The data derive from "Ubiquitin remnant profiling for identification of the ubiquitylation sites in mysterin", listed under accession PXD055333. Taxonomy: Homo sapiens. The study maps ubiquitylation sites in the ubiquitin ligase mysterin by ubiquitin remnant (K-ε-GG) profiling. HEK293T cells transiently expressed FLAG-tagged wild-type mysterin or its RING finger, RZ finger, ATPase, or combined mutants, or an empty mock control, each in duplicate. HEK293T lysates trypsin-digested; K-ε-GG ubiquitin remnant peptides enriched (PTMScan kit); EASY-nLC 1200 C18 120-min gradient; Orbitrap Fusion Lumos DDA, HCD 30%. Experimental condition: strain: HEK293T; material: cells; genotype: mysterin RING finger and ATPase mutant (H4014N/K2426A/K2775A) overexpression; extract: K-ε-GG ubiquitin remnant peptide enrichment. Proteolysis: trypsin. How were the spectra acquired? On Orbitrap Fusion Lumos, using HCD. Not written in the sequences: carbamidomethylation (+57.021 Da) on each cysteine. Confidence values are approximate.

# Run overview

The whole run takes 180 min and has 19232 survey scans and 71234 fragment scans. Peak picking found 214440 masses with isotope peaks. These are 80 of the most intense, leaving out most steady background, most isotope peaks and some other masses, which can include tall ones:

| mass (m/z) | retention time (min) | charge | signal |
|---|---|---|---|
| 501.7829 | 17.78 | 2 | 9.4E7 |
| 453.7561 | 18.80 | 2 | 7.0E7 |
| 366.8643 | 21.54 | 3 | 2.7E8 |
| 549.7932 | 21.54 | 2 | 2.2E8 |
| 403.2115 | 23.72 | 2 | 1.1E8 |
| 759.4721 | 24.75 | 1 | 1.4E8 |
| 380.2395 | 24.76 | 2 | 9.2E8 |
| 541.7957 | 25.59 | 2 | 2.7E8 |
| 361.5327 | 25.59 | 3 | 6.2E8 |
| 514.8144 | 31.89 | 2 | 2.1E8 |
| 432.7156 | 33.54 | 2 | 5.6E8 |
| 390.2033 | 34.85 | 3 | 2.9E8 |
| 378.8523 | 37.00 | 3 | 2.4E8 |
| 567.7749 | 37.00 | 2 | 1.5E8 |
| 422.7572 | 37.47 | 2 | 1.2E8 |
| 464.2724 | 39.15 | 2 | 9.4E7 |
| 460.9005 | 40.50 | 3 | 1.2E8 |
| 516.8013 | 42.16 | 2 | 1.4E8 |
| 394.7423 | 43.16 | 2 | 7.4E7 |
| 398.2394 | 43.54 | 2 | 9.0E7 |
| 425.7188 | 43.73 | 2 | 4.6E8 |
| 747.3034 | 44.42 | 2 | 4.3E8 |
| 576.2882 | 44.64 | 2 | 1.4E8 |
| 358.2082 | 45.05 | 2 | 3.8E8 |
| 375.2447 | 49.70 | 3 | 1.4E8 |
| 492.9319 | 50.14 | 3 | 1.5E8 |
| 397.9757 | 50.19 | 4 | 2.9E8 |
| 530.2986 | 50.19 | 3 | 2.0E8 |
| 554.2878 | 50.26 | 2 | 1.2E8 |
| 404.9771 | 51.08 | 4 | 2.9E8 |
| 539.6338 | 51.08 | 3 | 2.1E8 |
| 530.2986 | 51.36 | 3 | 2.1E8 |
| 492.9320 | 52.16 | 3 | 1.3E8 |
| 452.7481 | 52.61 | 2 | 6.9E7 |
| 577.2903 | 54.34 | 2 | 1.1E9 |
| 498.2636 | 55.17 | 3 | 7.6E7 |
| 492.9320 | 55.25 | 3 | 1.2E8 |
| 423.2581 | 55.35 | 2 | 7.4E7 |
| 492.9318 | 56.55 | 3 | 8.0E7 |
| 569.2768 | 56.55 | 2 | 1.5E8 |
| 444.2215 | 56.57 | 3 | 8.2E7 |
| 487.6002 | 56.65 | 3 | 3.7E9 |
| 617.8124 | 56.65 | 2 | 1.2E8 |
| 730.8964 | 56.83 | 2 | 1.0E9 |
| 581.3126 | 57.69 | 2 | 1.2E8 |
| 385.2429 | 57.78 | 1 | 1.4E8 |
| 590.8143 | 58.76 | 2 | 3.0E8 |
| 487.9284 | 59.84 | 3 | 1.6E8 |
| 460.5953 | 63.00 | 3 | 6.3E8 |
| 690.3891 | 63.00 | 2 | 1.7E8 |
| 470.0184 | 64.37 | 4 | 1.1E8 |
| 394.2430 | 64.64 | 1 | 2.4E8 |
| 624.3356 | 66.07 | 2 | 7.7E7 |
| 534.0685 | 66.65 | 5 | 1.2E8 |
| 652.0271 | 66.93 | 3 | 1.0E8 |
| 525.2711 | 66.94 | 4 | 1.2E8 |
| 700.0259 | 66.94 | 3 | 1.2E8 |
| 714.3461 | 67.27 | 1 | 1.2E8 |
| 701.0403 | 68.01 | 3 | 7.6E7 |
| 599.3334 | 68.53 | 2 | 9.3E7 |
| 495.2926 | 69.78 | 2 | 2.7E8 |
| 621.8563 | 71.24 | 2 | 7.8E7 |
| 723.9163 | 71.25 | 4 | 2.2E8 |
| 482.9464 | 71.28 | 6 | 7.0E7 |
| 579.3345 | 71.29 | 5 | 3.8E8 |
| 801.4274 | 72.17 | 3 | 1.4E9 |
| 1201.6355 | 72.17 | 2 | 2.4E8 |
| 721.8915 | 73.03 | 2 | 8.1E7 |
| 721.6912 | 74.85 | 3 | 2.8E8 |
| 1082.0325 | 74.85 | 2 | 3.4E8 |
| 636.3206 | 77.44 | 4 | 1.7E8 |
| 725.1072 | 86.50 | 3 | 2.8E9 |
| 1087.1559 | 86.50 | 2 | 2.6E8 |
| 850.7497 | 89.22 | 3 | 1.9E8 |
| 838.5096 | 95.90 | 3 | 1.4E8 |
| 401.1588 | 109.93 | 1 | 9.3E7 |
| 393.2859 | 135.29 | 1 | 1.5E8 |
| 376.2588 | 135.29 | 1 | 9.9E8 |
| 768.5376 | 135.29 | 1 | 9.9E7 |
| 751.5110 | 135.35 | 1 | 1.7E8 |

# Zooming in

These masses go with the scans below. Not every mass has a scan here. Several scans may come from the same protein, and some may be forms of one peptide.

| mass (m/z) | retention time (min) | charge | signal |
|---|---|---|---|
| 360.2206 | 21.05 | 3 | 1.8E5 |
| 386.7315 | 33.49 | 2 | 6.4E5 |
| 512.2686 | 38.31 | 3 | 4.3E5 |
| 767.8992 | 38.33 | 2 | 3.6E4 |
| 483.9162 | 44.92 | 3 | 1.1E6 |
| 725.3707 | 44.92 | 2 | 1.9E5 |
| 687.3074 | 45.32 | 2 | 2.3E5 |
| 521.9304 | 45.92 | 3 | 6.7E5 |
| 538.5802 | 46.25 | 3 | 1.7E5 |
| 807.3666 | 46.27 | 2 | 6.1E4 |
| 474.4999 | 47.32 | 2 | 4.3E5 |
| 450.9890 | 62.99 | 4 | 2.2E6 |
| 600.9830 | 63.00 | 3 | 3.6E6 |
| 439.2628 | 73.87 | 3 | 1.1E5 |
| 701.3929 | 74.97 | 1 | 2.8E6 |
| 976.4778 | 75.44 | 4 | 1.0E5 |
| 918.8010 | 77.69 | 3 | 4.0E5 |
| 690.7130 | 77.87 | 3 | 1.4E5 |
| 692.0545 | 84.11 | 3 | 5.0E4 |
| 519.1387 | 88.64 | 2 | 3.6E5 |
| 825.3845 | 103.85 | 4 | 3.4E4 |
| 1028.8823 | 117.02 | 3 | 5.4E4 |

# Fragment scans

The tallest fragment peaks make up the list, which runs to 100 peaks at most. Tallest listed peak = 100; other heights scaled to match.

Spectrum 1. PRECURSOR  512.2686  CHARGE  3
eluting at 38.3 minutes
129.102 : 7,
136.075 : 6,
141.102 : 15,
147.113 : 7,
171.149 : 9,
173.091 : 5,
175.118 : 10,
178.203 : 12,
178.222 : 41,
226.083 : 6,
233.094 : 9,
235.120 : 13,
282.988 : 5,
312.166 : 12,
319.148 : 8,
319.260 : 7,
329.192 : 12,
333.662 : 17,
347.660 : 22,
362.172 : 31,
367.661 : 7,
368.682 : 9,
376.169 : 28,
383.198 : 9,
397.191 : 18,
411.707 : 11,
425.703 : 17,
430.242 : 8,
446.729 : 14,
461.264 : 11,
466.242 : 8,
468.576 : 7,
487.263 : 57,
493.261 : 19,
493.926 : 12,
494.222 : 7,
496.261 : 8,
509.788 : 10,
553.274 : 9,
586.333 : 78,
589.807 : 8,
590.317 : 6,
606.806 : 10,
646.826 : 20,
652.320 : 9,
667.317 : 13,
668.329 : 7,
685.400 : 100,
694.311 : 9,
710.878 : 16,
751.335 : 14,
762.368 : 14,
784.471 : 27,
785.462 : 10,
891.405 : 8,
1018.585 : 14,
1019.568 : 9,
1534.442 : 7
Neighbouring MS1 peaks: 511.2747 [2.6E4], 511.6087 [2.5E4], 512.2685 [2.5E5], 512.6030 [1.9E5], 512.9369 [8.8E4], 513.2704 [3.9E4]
Top candidate: K(+114.04)NCPHVVVGTPGR
Assignment confidence: 0.99
Other candidates: -
Assignments:
y1+: 175.118
int(PH): 235.120
y3-NH3+: 312.166
y3+: 329.192
b5-NH3++: 367.661
b5++: 376.169
b6++: 425.703
y4+: 430.242
y9++: 461.264
y5+: 487.263
y10++: 509.788
b9++: 553.274
y6+: 586.333
y11++: 589.807
y12++: 646.826
b11++: 652.320
y7+: 685.400
b5+: 751.335
y8+: 784.471
y10+: 1018.585

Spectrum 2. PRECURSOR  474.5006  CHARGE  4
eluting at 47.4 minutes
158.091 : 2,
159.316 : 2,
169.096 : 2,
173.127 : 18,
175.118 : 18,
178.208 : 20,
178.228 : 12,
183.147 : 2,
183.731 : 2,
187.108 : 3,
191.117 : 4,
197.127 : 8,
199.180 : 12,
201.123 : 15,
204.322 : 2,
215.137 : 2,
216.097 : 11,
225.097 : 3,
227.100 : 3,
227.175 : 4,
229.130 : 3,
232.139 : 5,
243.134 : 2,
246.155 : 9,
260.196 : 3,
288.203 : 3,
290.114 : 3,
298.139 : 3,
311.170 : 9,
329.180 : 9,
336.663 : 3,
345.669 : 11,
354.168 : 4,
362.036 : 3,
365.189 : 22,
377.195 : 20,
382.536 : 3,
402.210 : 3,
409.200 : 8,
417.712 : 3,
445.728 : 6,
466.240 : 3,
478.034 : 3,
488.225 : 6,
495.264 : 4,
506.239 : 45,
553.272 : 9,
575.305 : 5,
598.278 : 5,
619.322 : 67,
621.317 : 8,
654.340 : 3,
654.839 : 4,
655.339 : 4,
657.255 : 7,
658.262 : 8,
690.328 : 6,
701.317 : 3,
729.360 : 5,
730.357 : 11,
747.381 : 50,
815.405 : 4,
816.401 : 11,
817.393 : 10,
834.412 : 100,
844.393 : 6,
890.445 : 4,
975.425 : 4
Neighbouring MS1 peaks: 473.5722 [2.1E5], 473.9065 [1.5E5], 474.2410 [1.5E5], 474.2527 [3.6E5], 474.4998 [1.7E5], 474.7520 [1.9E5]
Top candidate: K(+114.04)DIKGSYVSIHSSGFR
Assignment confidence: 0.80
Other candidates: KDIK(+114.04)GSYVSIHSSGFR [0.10]
Assignments (best match):
y1-NH3+: 158.091
y1+: 175.118
y6-H2O++: 336.663
y6++: 345.669
y7++: 402.210
y8++: 445.728
y4+: 466.240
y9++: 495.264
y5+: 553.272
y6+: 690.328
y8+: 890.445

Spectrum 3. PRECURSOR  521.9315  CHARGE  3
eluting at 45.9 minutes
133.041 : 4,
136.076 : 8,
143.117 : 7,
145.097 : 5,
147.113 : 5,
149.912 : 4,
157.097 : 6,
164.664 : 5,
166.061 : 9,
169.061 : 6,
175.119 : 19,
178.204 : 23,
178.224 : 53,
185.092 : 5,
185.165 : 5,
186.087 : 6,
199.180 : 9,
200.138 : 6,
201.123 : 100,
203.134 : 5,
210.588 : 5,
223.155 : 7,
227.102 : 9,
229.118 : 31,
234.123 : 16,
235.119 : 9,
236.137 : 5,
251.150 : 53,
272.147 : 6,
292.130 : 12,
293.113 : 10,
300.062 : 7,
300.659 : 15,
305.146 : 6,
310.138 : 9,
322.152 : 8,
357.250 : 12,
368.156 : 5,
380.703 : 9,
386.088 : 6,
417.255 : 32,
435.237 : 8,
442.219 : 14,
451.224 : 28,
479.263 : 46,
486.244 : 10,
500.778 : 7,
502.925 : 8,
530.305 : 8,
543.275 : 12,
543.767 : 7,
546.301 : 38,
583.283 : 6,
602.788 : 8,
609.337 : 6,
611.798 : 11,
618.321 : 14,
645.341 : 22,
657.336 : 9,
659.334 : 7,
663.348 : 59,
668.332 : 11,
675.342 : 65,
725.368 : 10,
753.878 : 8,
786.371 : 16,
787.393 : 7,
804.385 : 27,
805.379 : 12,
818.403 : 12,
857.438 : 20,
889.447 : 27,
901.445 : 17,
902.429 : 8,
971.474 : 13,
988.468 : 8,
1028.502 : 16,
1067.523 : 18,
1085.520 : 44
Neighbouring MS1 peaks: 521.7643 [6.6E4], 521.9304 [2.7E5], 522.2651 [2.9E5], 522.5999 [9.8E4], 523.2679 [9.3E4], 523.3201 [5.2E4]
Top candidate: DLLHPSPEEEK(+114.04)R
Assignment confidence: 0.99
Other candidates: -
Assignments:
int(PS-CO): 157.097
y1+: 175.119
int(PS): 185.092
a2+: 201.123
int(LH-CO): 223.155
int(PE): 227.102
b2+: 229.118
int(HP): 235.119
int(LH): 251.150
int(HPS): 322.152
b7++: 380.703
y2+: 417.255
int(LHPS): 435.237
y6-H2O++: 442.219
y6++: 451.224
b4+: 479.263
y8++: 543.275
y3+: 546.301
y9-H2O++: 602.788
y9++: 611.798
b6-H2O+: 645.341
y4-H2O+: 657.336
y10-H2O++: 659.334
b6+: 663.348
y10++: 668.332
y4+: 675.342
y5-H2O+: 786.371
y5+: 804.385
b8+: 889.447
y6+: 901.445
y7+: 988.468
y8-H2O+: 1067.523
y8+: 1085.520

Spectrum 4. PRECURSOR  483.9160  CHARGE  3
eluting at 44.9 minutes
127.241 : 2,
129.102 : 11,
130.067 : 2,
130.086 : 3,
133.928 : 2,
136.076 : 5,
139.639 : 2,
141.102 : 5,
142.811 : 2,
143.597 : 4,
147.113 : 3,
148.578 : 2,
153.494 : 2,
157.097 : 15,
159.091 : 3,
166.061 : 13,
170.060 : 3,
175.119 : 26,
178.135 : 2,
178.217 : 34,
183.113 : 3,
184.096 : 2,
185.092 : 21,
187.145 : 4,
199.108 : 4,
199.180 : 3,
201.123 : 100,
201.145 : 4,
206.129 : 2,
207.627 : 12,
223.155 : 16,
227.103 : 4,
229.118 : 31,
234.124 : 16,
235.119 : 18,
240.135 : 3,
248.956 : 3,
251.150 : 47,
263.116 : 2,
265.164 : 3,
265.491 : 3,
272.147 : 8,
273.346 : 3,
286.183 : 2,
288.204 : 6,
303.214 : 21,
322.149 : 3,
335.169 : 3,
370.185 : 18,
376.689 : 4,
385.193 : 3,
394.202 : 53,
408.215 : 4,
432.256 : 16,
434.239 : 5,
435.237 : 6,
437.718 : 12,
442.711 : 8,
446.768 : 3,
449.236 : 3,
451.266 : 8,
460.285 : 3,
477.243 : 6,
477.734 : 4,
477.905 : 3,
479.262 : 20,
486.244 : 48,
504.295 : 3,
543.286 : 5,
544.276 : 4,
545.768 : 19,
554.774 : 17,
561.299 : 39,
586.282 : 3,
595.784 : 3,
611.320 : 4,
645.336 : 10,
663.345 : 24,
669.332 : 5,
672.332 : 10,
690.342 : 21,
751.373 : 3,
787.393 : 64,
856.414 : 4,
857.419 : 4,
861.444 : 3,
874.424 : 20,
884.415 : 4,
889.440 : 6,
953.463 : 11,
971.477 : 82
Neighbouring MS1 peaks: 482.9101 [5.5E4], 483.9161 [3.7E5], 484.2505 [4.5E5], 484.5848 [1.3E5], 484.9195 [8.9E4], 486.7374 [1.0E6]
Against scan 3, the neutral mass is about 114.05 Da lighter. Shared peaks include that scan's b2+, b4+, b6+, b8+ and y1+. Shifted by that mass: scan 3's y2+ to 303.214, y3+ to 432.256, y4+ to 561.299, y5+ to 690.342, y6+ to 787.393.
Top candidate: DLLHPSPEEEKR
Assignment confidence: 0.99
Other candidates: -
Assignments:
y2-NH3++: 143.597
int(PS-CO): 157.097
y1+: 175.119
int(PS): 185.092
int(PE-CO): 199.108
a2+: 201.123
y3-H2O++: 207.627
int(LH-CO): 223.155
int(PE): 227.103
b2+: 229.118
int(HP): 235.119
b4++: 240.135
int(LH): 251.150
y4-H2O++: 272.147
y2+: 303.214
int(HPS): 322.149
y9+++: 370.185
y6-H2O++: 385.193
y6++: 394.202
y3+: 432.256
int(LHPS): 435.237
y7++: 437.718
a4+: 451.266
y8-H2O++: 477.243
y8-NH3++: 477.734
b4+: 479.262
y8++: 486.244
y4-H2O+: 543.286
y4-NH3+: 544.276
y9-H2O++: 545.768
y9++: 554.774
y4+: 561.299
y10++: 611.320
b6-H2O+: 645.336
b6+: 663.345
y5-H2O+: 672.332
y5+: 690.342
y6+: 787.393
y7-H2O+: 856.414
y7-H2O+ iso1: 857.419
a8+: 861.444
y7+: 874.424
b8+: 889.440
y8-H2O+: 953.463
y8+: 971.477

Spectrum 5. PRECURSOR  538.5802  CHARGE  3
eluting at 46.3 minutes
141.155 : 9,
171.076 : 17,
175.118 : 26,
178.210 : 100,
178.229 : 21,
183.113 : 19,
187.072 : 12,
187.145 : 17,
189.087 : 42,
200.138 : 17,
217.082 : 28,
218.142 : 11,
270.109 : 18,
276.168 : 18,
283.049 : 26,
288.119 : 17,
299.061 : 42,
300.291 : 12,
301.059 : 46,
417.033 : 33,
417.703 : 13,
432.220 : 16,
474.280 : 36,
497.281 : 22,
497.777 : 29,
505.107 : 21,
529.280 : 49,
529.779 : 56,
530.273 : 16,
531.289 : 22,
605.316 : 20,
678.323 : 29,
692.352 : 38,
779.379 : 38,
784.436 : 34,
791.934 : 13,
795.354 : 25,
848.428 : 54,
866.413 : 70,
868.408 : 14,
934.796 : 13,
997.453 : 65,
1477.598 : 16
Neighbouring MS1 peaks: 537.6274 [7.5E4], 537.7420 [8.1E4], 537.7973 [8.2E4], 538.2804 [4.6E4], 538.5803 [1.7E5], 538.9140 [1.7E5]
Top candidate: SEGETIMSSSMGK(+114.04)R
Assignment confidence: 0.99
Other candidates: -
Assignments:
y1+: 175.118
a2+: 189.087
b2+: 217.082
int(GET-H2O): 270.109
int(GET): 288.119
y3+: 474.280
y4+: 605.316
y5+: 692.352
y6+: 779.379
y7+: 866.413
y8+: 997.453

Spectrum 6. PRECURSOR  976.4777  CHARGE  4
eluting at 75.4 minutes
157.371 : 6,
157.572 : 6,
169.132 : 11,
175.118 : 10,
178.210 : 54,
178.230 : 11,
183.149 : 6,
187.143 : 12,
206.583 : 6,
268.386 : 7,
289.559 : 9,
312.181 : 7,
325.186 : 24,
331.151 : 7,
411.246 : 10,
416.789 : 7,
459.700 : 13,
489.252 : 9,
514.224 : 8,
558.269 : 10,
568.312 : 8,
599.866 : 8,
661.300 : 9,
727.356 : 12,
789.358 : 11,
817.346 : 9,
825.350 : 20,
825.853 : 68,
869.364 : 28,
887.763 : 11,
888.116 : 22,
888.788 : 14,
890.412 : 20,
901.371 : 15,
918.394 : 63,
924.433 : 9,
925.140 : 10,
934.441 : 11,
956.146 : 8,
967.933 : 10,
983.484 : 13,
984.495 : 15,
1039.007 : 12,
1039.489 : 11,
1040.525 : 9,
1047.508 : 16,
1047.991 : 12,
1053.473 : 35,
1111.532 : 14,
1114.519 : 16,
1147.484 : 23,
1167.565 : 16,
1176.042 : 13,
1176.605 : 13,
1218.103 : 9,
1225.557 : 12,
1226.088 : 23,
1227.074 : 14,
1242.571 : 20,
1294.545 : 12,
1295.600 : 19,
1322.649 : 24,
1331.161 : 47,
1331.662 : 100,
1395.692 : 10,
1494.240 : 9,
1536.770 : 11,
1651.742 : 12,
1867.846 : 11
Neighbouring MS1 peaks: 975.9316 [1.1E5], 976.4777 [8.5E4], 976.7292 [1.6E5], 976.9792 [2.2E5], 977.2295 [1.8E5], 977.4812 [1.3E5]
Top candidate: NPSTNFQEPVQPLTQQQVAQMQLK(+114.04)YYNSDVHR
Assignment confidence: 0.99
Other candidates: -
Assignments:
y1+: 175.118
y2+: 312.181
int(PVQ): 325.186
y3+: 411.246
b5+: 514.224
int(PLTQQ): 568.312
b6+: 661.300
y6+: 727.356
b7+: 789.358
y21+++: 887.763
y7+: 890.412
b8-NH3+: 901.371
b8+: 918.394
y15++: 983.484
y16-NH3++: 1039.007
y16++: 1047.508
y8+: 1053.473
y17++: 1111.532
b10+: 1114.519
b11-NH3+: 1225.557
y19++: 1226.088
b11+: 1242.571
y9+: 1295.600
y21-NH3++: 1322.649
y21++: 1331.161
y21++ iso1: 1331.662
y11+: 1536.770

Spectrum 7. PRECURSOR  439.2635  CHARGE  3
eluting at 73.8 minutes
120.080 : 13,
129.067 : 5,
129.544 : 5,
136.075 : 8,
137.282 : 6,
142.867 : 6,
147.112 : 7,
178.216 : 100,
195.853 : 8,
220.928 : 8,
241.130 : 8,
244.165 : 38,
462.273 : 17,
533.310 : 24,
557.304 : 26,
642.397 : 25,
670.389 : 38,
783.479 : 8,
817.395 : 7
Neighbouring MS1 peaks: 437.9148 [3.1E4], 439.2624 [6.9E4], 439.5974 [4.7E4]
Top candidate: TRIEGLLAAFPK
Assignment confidence: 0.99
Other candidates: -
Assignments:
immonium F: 120.080
y1+: 147.112
b2-NH3+: 241.130
y2+: 244.165
y4+: 462.273
y5+: 533.310
b5+: 557.304
a6+: 642.397
b6+: 670.389
b7+: 783.479

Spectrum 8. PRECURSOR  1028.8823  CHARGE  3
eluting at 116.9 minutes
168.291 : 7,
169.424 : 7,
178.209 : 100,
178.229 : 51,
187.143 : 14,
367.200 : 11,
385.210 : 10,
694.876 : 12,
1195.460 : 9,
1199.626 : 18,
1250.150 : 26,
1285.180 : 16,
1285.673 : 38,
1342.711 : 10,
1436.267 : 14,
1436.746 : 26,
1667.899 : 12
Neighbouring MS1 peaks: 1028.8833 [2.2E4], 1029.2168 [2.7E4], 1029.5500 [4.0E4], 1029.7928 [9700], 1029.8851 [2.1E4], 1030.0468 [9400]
Top candidate: unidentified

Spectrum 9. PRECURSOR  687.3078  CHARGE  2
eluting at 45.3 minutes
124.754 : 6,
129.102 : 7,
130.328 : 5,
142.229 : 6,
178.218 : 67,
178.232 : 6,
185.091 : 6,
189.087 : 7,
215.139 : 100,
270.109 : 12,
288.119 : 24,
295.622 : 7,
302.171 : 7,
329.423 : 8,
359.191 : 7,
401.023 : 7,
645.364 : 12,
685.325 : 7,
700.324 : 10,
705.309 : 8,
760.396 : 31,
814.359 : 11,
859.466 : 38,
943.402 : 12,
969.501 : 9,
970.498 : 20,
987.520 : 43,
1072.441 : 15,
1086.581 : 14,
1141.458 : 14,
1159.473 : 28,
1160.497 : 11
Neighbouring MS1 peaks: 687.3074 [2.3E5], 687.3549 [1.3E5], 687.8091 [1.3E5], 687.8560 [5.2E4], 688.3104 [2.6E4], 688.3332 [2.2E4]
Top candidate: none found

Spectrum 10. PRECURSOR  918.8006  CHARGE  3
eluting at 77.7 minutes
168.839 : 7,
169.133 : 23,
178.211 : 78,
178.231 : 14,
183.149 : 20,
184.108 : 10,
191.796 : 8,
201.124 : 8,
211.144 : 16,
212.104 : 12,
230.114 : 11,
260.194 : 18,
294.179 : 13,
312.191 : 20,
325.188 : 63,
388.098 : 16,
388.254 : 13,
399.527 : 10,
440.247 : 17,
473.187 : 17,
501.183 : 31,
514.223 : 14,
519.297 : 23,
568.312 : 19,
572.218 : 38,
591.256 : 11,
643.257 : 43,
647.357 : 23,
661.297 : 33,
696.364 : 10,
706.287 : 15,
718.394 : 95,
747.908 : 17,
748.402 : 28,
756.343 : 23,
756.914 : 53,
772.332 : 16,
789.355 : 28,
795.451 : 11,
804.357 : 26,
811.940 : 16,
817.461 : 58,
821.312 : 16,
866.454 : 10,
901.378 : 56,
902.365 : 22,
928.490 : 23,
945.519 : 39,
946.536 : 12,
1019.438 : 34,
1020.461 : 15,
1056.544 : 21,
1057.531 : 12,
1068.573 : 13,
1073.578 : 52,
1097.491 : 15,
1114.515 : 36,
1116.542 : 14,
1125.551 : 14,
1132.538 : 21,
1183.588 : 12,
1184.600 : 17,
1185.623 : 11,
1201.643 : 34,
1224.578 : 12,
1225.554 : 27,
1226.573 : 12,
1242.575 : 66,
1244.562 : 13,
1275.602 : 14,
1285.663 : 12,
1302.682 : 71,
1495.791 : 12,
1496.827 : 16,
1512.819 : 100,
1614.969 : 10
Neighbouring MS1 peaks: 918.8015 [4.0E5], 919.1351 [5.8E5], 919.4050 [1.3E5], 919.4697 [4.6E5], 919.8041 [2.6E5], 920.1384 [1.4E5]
Against scan 6, the neutral mass is about 1148.50 Da lighter. Shared peaks include scan 6's b5+, b6+, b7+, b10+ and b11+. Shifted by that mass, divided by the ion's charge: scan 6's y21++ to 756.914 (y13++ here).
Top candidate: NPSTNFQEPVQPLTQQQVAQMQLK
Assignment confidence: 0.99
Other candidates: -
Assignments:
int(PL-CO): 183.149
a2+: 184.108
int(PL): 211.144
b2+: 212.104
int(TQ): 230.114
y2+: 260.194
int(PLT-H2O): 294.179
int(PLT): 312.191
int(PVQ): 325.188
y3+: 388.254
int(QPLT): 440.247
b5+: 514.223
y4+: 519.297
int(PLTQQ): 568.312
y5+: 647.357
b6+: 661.297
int(PLTQQQ): 696.364
y6+: 718.394
y13-H2O++: 747.908
y13-NH3++: 748.402
y13++: 756.914
b7-NH3+: 772.332
b7+: 789.355
y14-H2O++: 811.940
y7+: 817.461
b8-NH3+: 901.378
y8-NH3+: 928.490
y8+: 945.519
y9-NH3+: 1056.544
y9+: 1073.578
b10-NH3+: 1097.491
b10+: 1114.515
y10-NH3+: 1184.600
y10+: 1201.643
b11-H2O+: 1224.578
b11-NH3+: 1225.554
b11+: 1242.575
y11-NH3+: 1285.663
y11+: 1302.682
y13-NH3+: 1495.791
y13+: 1512.819

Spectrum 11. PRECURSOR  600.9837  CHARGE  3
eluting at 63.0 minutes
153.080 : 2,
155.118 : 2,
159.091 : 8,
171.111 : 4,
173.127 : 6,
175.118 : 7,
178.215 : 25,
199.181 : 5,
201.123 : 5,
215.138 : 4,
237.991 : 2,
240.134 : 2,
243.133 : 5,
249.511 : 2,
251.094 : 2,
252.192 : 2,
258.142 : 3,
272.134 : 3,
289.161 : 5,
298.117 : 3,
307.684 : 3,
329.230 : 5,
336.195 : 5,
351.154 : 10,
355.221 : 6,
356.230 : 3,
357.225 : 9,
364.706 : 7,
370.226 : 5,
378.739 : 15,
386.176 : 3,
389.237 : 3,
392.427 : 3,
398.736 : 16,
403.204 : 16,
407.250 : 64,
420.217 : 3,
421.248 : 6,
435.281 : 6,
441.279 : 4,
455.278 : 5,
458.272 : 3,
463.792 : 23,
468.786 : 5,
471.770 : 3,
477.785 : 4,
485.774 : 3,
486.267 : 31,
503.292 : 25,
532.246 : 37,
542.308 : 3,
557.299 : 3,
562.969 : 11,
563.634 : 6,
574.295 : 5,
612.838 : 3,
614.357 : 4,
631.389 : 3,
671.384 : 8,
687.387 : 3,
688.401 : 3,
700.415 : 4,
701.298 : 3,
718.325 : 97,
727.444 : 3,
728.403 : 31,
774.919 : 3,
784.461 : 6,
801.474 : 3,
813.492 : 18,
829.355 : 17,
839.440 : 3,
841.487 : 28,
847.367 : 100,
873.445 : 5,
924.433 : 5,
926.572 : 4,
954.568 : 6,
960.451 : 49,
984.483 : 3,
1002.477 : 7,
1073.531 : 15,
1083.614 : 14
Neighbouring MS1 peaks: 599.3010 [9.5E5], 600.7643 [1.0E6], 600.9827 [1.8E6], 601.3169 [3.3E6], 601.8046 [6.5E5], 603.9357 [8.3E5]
Top candidate: RSIEK(+114.04)LLEWENNR
Assignment confidence: 0.99
Other candidates: -
Assignments:
immonium W: 159.091
int(SI-CO): 173.127
y1+: 175.118
int(SI): 201.123
int(IE-CO): 215.138
int(IE): 243.133
y2-NH3+: 272.134
y2+: 289.161
a3+: 329.230
y5-NH3++: 351.154
int(K(+114.04)L): 356.230
b3+: 357.225
b5++: 364.706
y3-NH3+: 386.176
y3+: 403.204
b6++: 421.248
a4+: 458.272
b7-H2O++: 468.786
b7++: 477.785
b4+: 486.267
y4+: 532.246
b8++: 542.308
y5-NH3+: 701.298
y5+: 718.325
b5+: 728.403
a6+: 813.492
y6-H2O+: 829.355
b6+: 841.487
y6+: 847.367
a7+: 926.572
b7+: 954.568
y7+: 960.451
y8+: 1073.531
b8+: 1083.614

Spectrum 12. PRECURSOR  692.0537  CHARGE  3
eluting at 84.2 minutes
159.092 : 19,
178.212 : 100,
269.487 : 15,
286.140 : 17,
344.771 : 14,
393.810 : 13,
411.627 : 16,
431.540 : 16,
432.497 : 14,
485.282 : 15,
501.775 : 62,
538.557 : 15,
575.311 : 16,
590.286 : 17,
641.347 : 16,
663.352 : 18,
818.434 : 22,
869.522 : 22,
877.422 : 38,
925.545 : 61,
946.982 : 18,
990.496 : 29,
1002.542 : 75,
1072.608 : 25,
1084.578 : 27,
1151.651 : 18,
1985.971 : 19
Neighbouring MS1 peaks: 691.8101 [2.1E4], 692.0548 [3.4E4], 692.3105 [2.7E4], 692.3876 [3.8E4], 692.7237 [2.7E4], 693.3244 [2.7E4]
Top candidate: TRIEGLLAAFPK(+114.04)LMNTGK
Assignment confidence: 0.55
Other candidates: anything else [0.45]
Assignments:
y8++: 501.775
y9++: 575.311
y6+: 663.352
b9+: 925.545
y8+: 1002.542
b10+: 1072.608
b11-H2O+: 1151.651

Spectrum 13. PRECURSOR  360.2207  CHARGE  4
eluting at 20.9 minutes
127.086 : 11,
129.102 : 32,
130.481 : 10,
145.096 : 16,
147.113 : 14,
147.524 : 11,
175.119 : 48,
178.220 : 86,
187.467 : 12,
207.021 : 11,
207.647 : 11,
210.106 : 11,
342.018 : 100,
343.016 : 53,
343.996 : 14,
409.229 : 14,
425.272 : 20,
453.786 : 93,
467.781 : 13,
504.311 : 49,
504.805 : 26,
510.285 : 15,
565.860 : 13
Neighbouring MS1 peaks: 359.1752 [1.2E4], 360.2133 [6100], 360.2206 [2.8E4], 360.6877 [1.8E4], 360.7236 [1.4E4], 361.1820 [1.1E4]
Top candidate: not identified

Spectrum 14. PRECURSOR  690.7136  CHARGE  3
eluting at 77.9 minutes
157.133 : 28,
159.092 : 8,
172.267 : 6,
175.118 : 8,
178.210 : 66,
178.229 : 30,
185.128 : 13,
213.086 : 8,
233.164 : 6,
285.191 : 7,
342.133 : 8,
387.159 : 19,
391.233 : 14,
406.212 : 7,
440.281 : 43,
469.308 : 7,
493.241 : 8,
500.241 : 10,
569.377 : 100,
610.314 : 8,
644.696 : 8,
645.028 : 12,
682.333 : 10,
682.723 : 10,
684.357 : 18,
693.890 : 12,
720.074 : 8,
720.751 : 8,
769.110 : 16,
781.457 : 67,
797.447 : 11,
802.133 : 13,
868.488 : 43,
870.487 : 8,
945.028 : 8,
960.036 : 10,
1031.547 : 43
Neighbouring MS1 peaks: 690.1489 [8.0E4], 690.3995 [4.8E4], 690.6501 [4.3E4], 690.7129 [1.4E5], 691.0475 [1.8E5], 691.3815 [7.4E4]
Top candidate: ALEEQLLK(+114.04)YSPDPVVVR
Assignment confidence: 0.99
Other candidates: -
Assignments:
a2+: 157.133
y1+: 175.118
b2+: 185.128
int(PD): 213.086
y5++: 285.191
y7++: 391.233
int(K(+114.04)YS): 493.241
y5+: 569.377
b6+: 684.357
y11++: 693.890
y7+: 781.457
b7+: 797.447
y8+: 868.488
y9+: 1031.547

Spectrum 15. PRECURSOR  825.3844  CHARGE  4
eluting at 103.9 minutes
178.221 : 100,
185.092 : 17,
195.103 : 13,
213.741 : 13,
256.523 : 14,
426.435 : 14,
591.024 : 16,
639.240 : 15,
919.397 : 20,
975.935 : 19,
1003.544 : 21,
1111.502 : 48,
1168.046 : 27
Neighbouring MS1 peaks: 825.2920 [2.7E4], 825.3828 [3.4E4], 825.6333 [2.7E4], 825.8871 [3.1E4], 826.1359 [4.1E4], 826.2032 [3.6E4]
Top candidate: ETPSLYCLLGDVLGDHSCYDK(+114.04)AWELSR
Assignment confidence: 0.60
Other candidates: anything else [0.40]
Assignments:
y14++: 919.397
y15++: 975.935
y7+: 1003.544
y18++: 1111.502
y19++: 1168.046

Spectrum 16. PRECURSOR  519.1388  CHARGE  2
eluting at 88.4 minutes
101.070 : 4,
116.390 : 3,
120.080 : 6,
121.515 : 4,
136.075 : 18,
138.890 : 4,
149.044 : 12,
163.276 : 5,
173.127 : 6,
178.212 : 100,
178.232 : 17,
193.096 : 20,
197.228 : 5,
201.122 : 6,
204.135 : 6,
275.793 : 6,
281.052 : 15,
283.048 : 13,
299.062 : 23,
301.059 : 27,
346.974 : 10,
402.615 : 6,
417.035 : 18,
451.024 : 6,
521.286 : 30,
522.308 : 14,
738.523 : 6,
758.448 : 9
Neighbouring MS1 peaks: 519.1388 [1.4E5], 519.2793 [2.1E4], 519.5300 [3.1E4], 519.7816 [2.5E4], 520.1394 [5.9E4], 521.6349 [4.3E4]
Top candidate: no confident match

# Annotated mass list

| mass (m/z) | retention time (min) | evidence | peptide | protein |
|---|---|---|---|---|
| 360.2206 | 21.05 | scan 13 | no label | - |
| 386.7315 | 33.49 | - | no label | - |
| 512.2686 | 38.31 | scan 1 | K(+114.04)NCPHVVVGTPGR | DDX39A |
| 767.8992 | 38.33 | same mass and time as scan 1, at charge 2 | K(+114.04)NCPHVVVGTPGR | DDX39A |
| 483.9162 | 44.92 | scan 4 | DLLHPSPEEEKR | RPS27 |
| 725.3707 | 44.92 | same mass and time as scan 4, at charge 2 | DLLHPSPEEEKR | RPS27 |
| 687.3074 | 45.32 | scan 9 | no label | - |
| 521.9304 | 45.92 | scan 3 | DLLHPSPEEEK(+114.04)R | RPS27 |
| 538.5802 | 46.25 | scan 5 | SEGETIMSSSMGK(+114.04)R | ARCN1 |
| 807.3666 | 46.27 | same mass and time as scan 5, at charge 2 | SEGETIMSSSMGK(+114.04)R | ARCN1 |
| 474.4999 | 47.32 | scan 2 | K(+114.04)DIKGSYVSIHSSGFR (site uncertain) | DDX39A |
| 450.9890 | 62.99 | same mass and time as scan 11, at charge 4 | RSIEK(+114.04)LLEWENNR | CHIC2 |
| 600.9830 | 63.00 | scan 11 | RSIEK(+114.04)LLEWENNR | CHIC2 |
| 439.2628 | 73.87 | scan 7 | TRIEGLLAAFPK | ARCN1 |
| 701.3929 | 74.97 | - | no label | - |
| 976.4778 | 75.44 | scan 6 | NPSTNFQEPVQPLTQQQVAQMQLK(+114.04)YYNSDVHR | SRM |
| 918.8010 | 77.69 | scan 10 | NPSTNFQEPVQPLTQQQVAQMQLK | SRM |
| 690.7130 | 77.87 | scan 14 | ALEEQLLK(+114.04)YSPDPVVVR | CHIC2 |
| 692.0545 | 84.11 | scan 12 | TRIEGLLAAFPK(+114.04)LMNTGK (uncertain) | ARCN1, if the peptide is right |
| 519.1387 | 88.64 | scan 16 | no label | - |
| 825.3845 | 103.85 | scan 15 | ETPSLYCLLGDVLGDHSCYDK(+114.04)AWELSR (uncertain) | TTC27, if the peptide is right |
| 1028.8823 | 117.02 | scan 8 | no label | - |

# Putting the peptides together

- Scans 1 and 2: 2 peptides of ATP-dependent RNA helicase DDX39A (DDX39A, O00148). These scans cover residues 32-47 and 162-174 of its 427 residues.
- Scans 5 and 7: 2 peptides of Coatomer subunit delta (ARCN1, P48444). These scans cover residues 27-38 and 244-257 of its 511 residues. Scan 12 may belong here too.
- Scans 6 and 10: 2 peptides of Spermidine synthase (SRM, P19623). These scans cover residues 254-285 of its 302 residues.
- Scans 11 and 14: 2 peptides of Cysteine-rich hydrophobic domain-containing protein 2 (CHIC2, Q9UKJ5). These scans cover residues 17-33 and 113-125 of its 165 residues.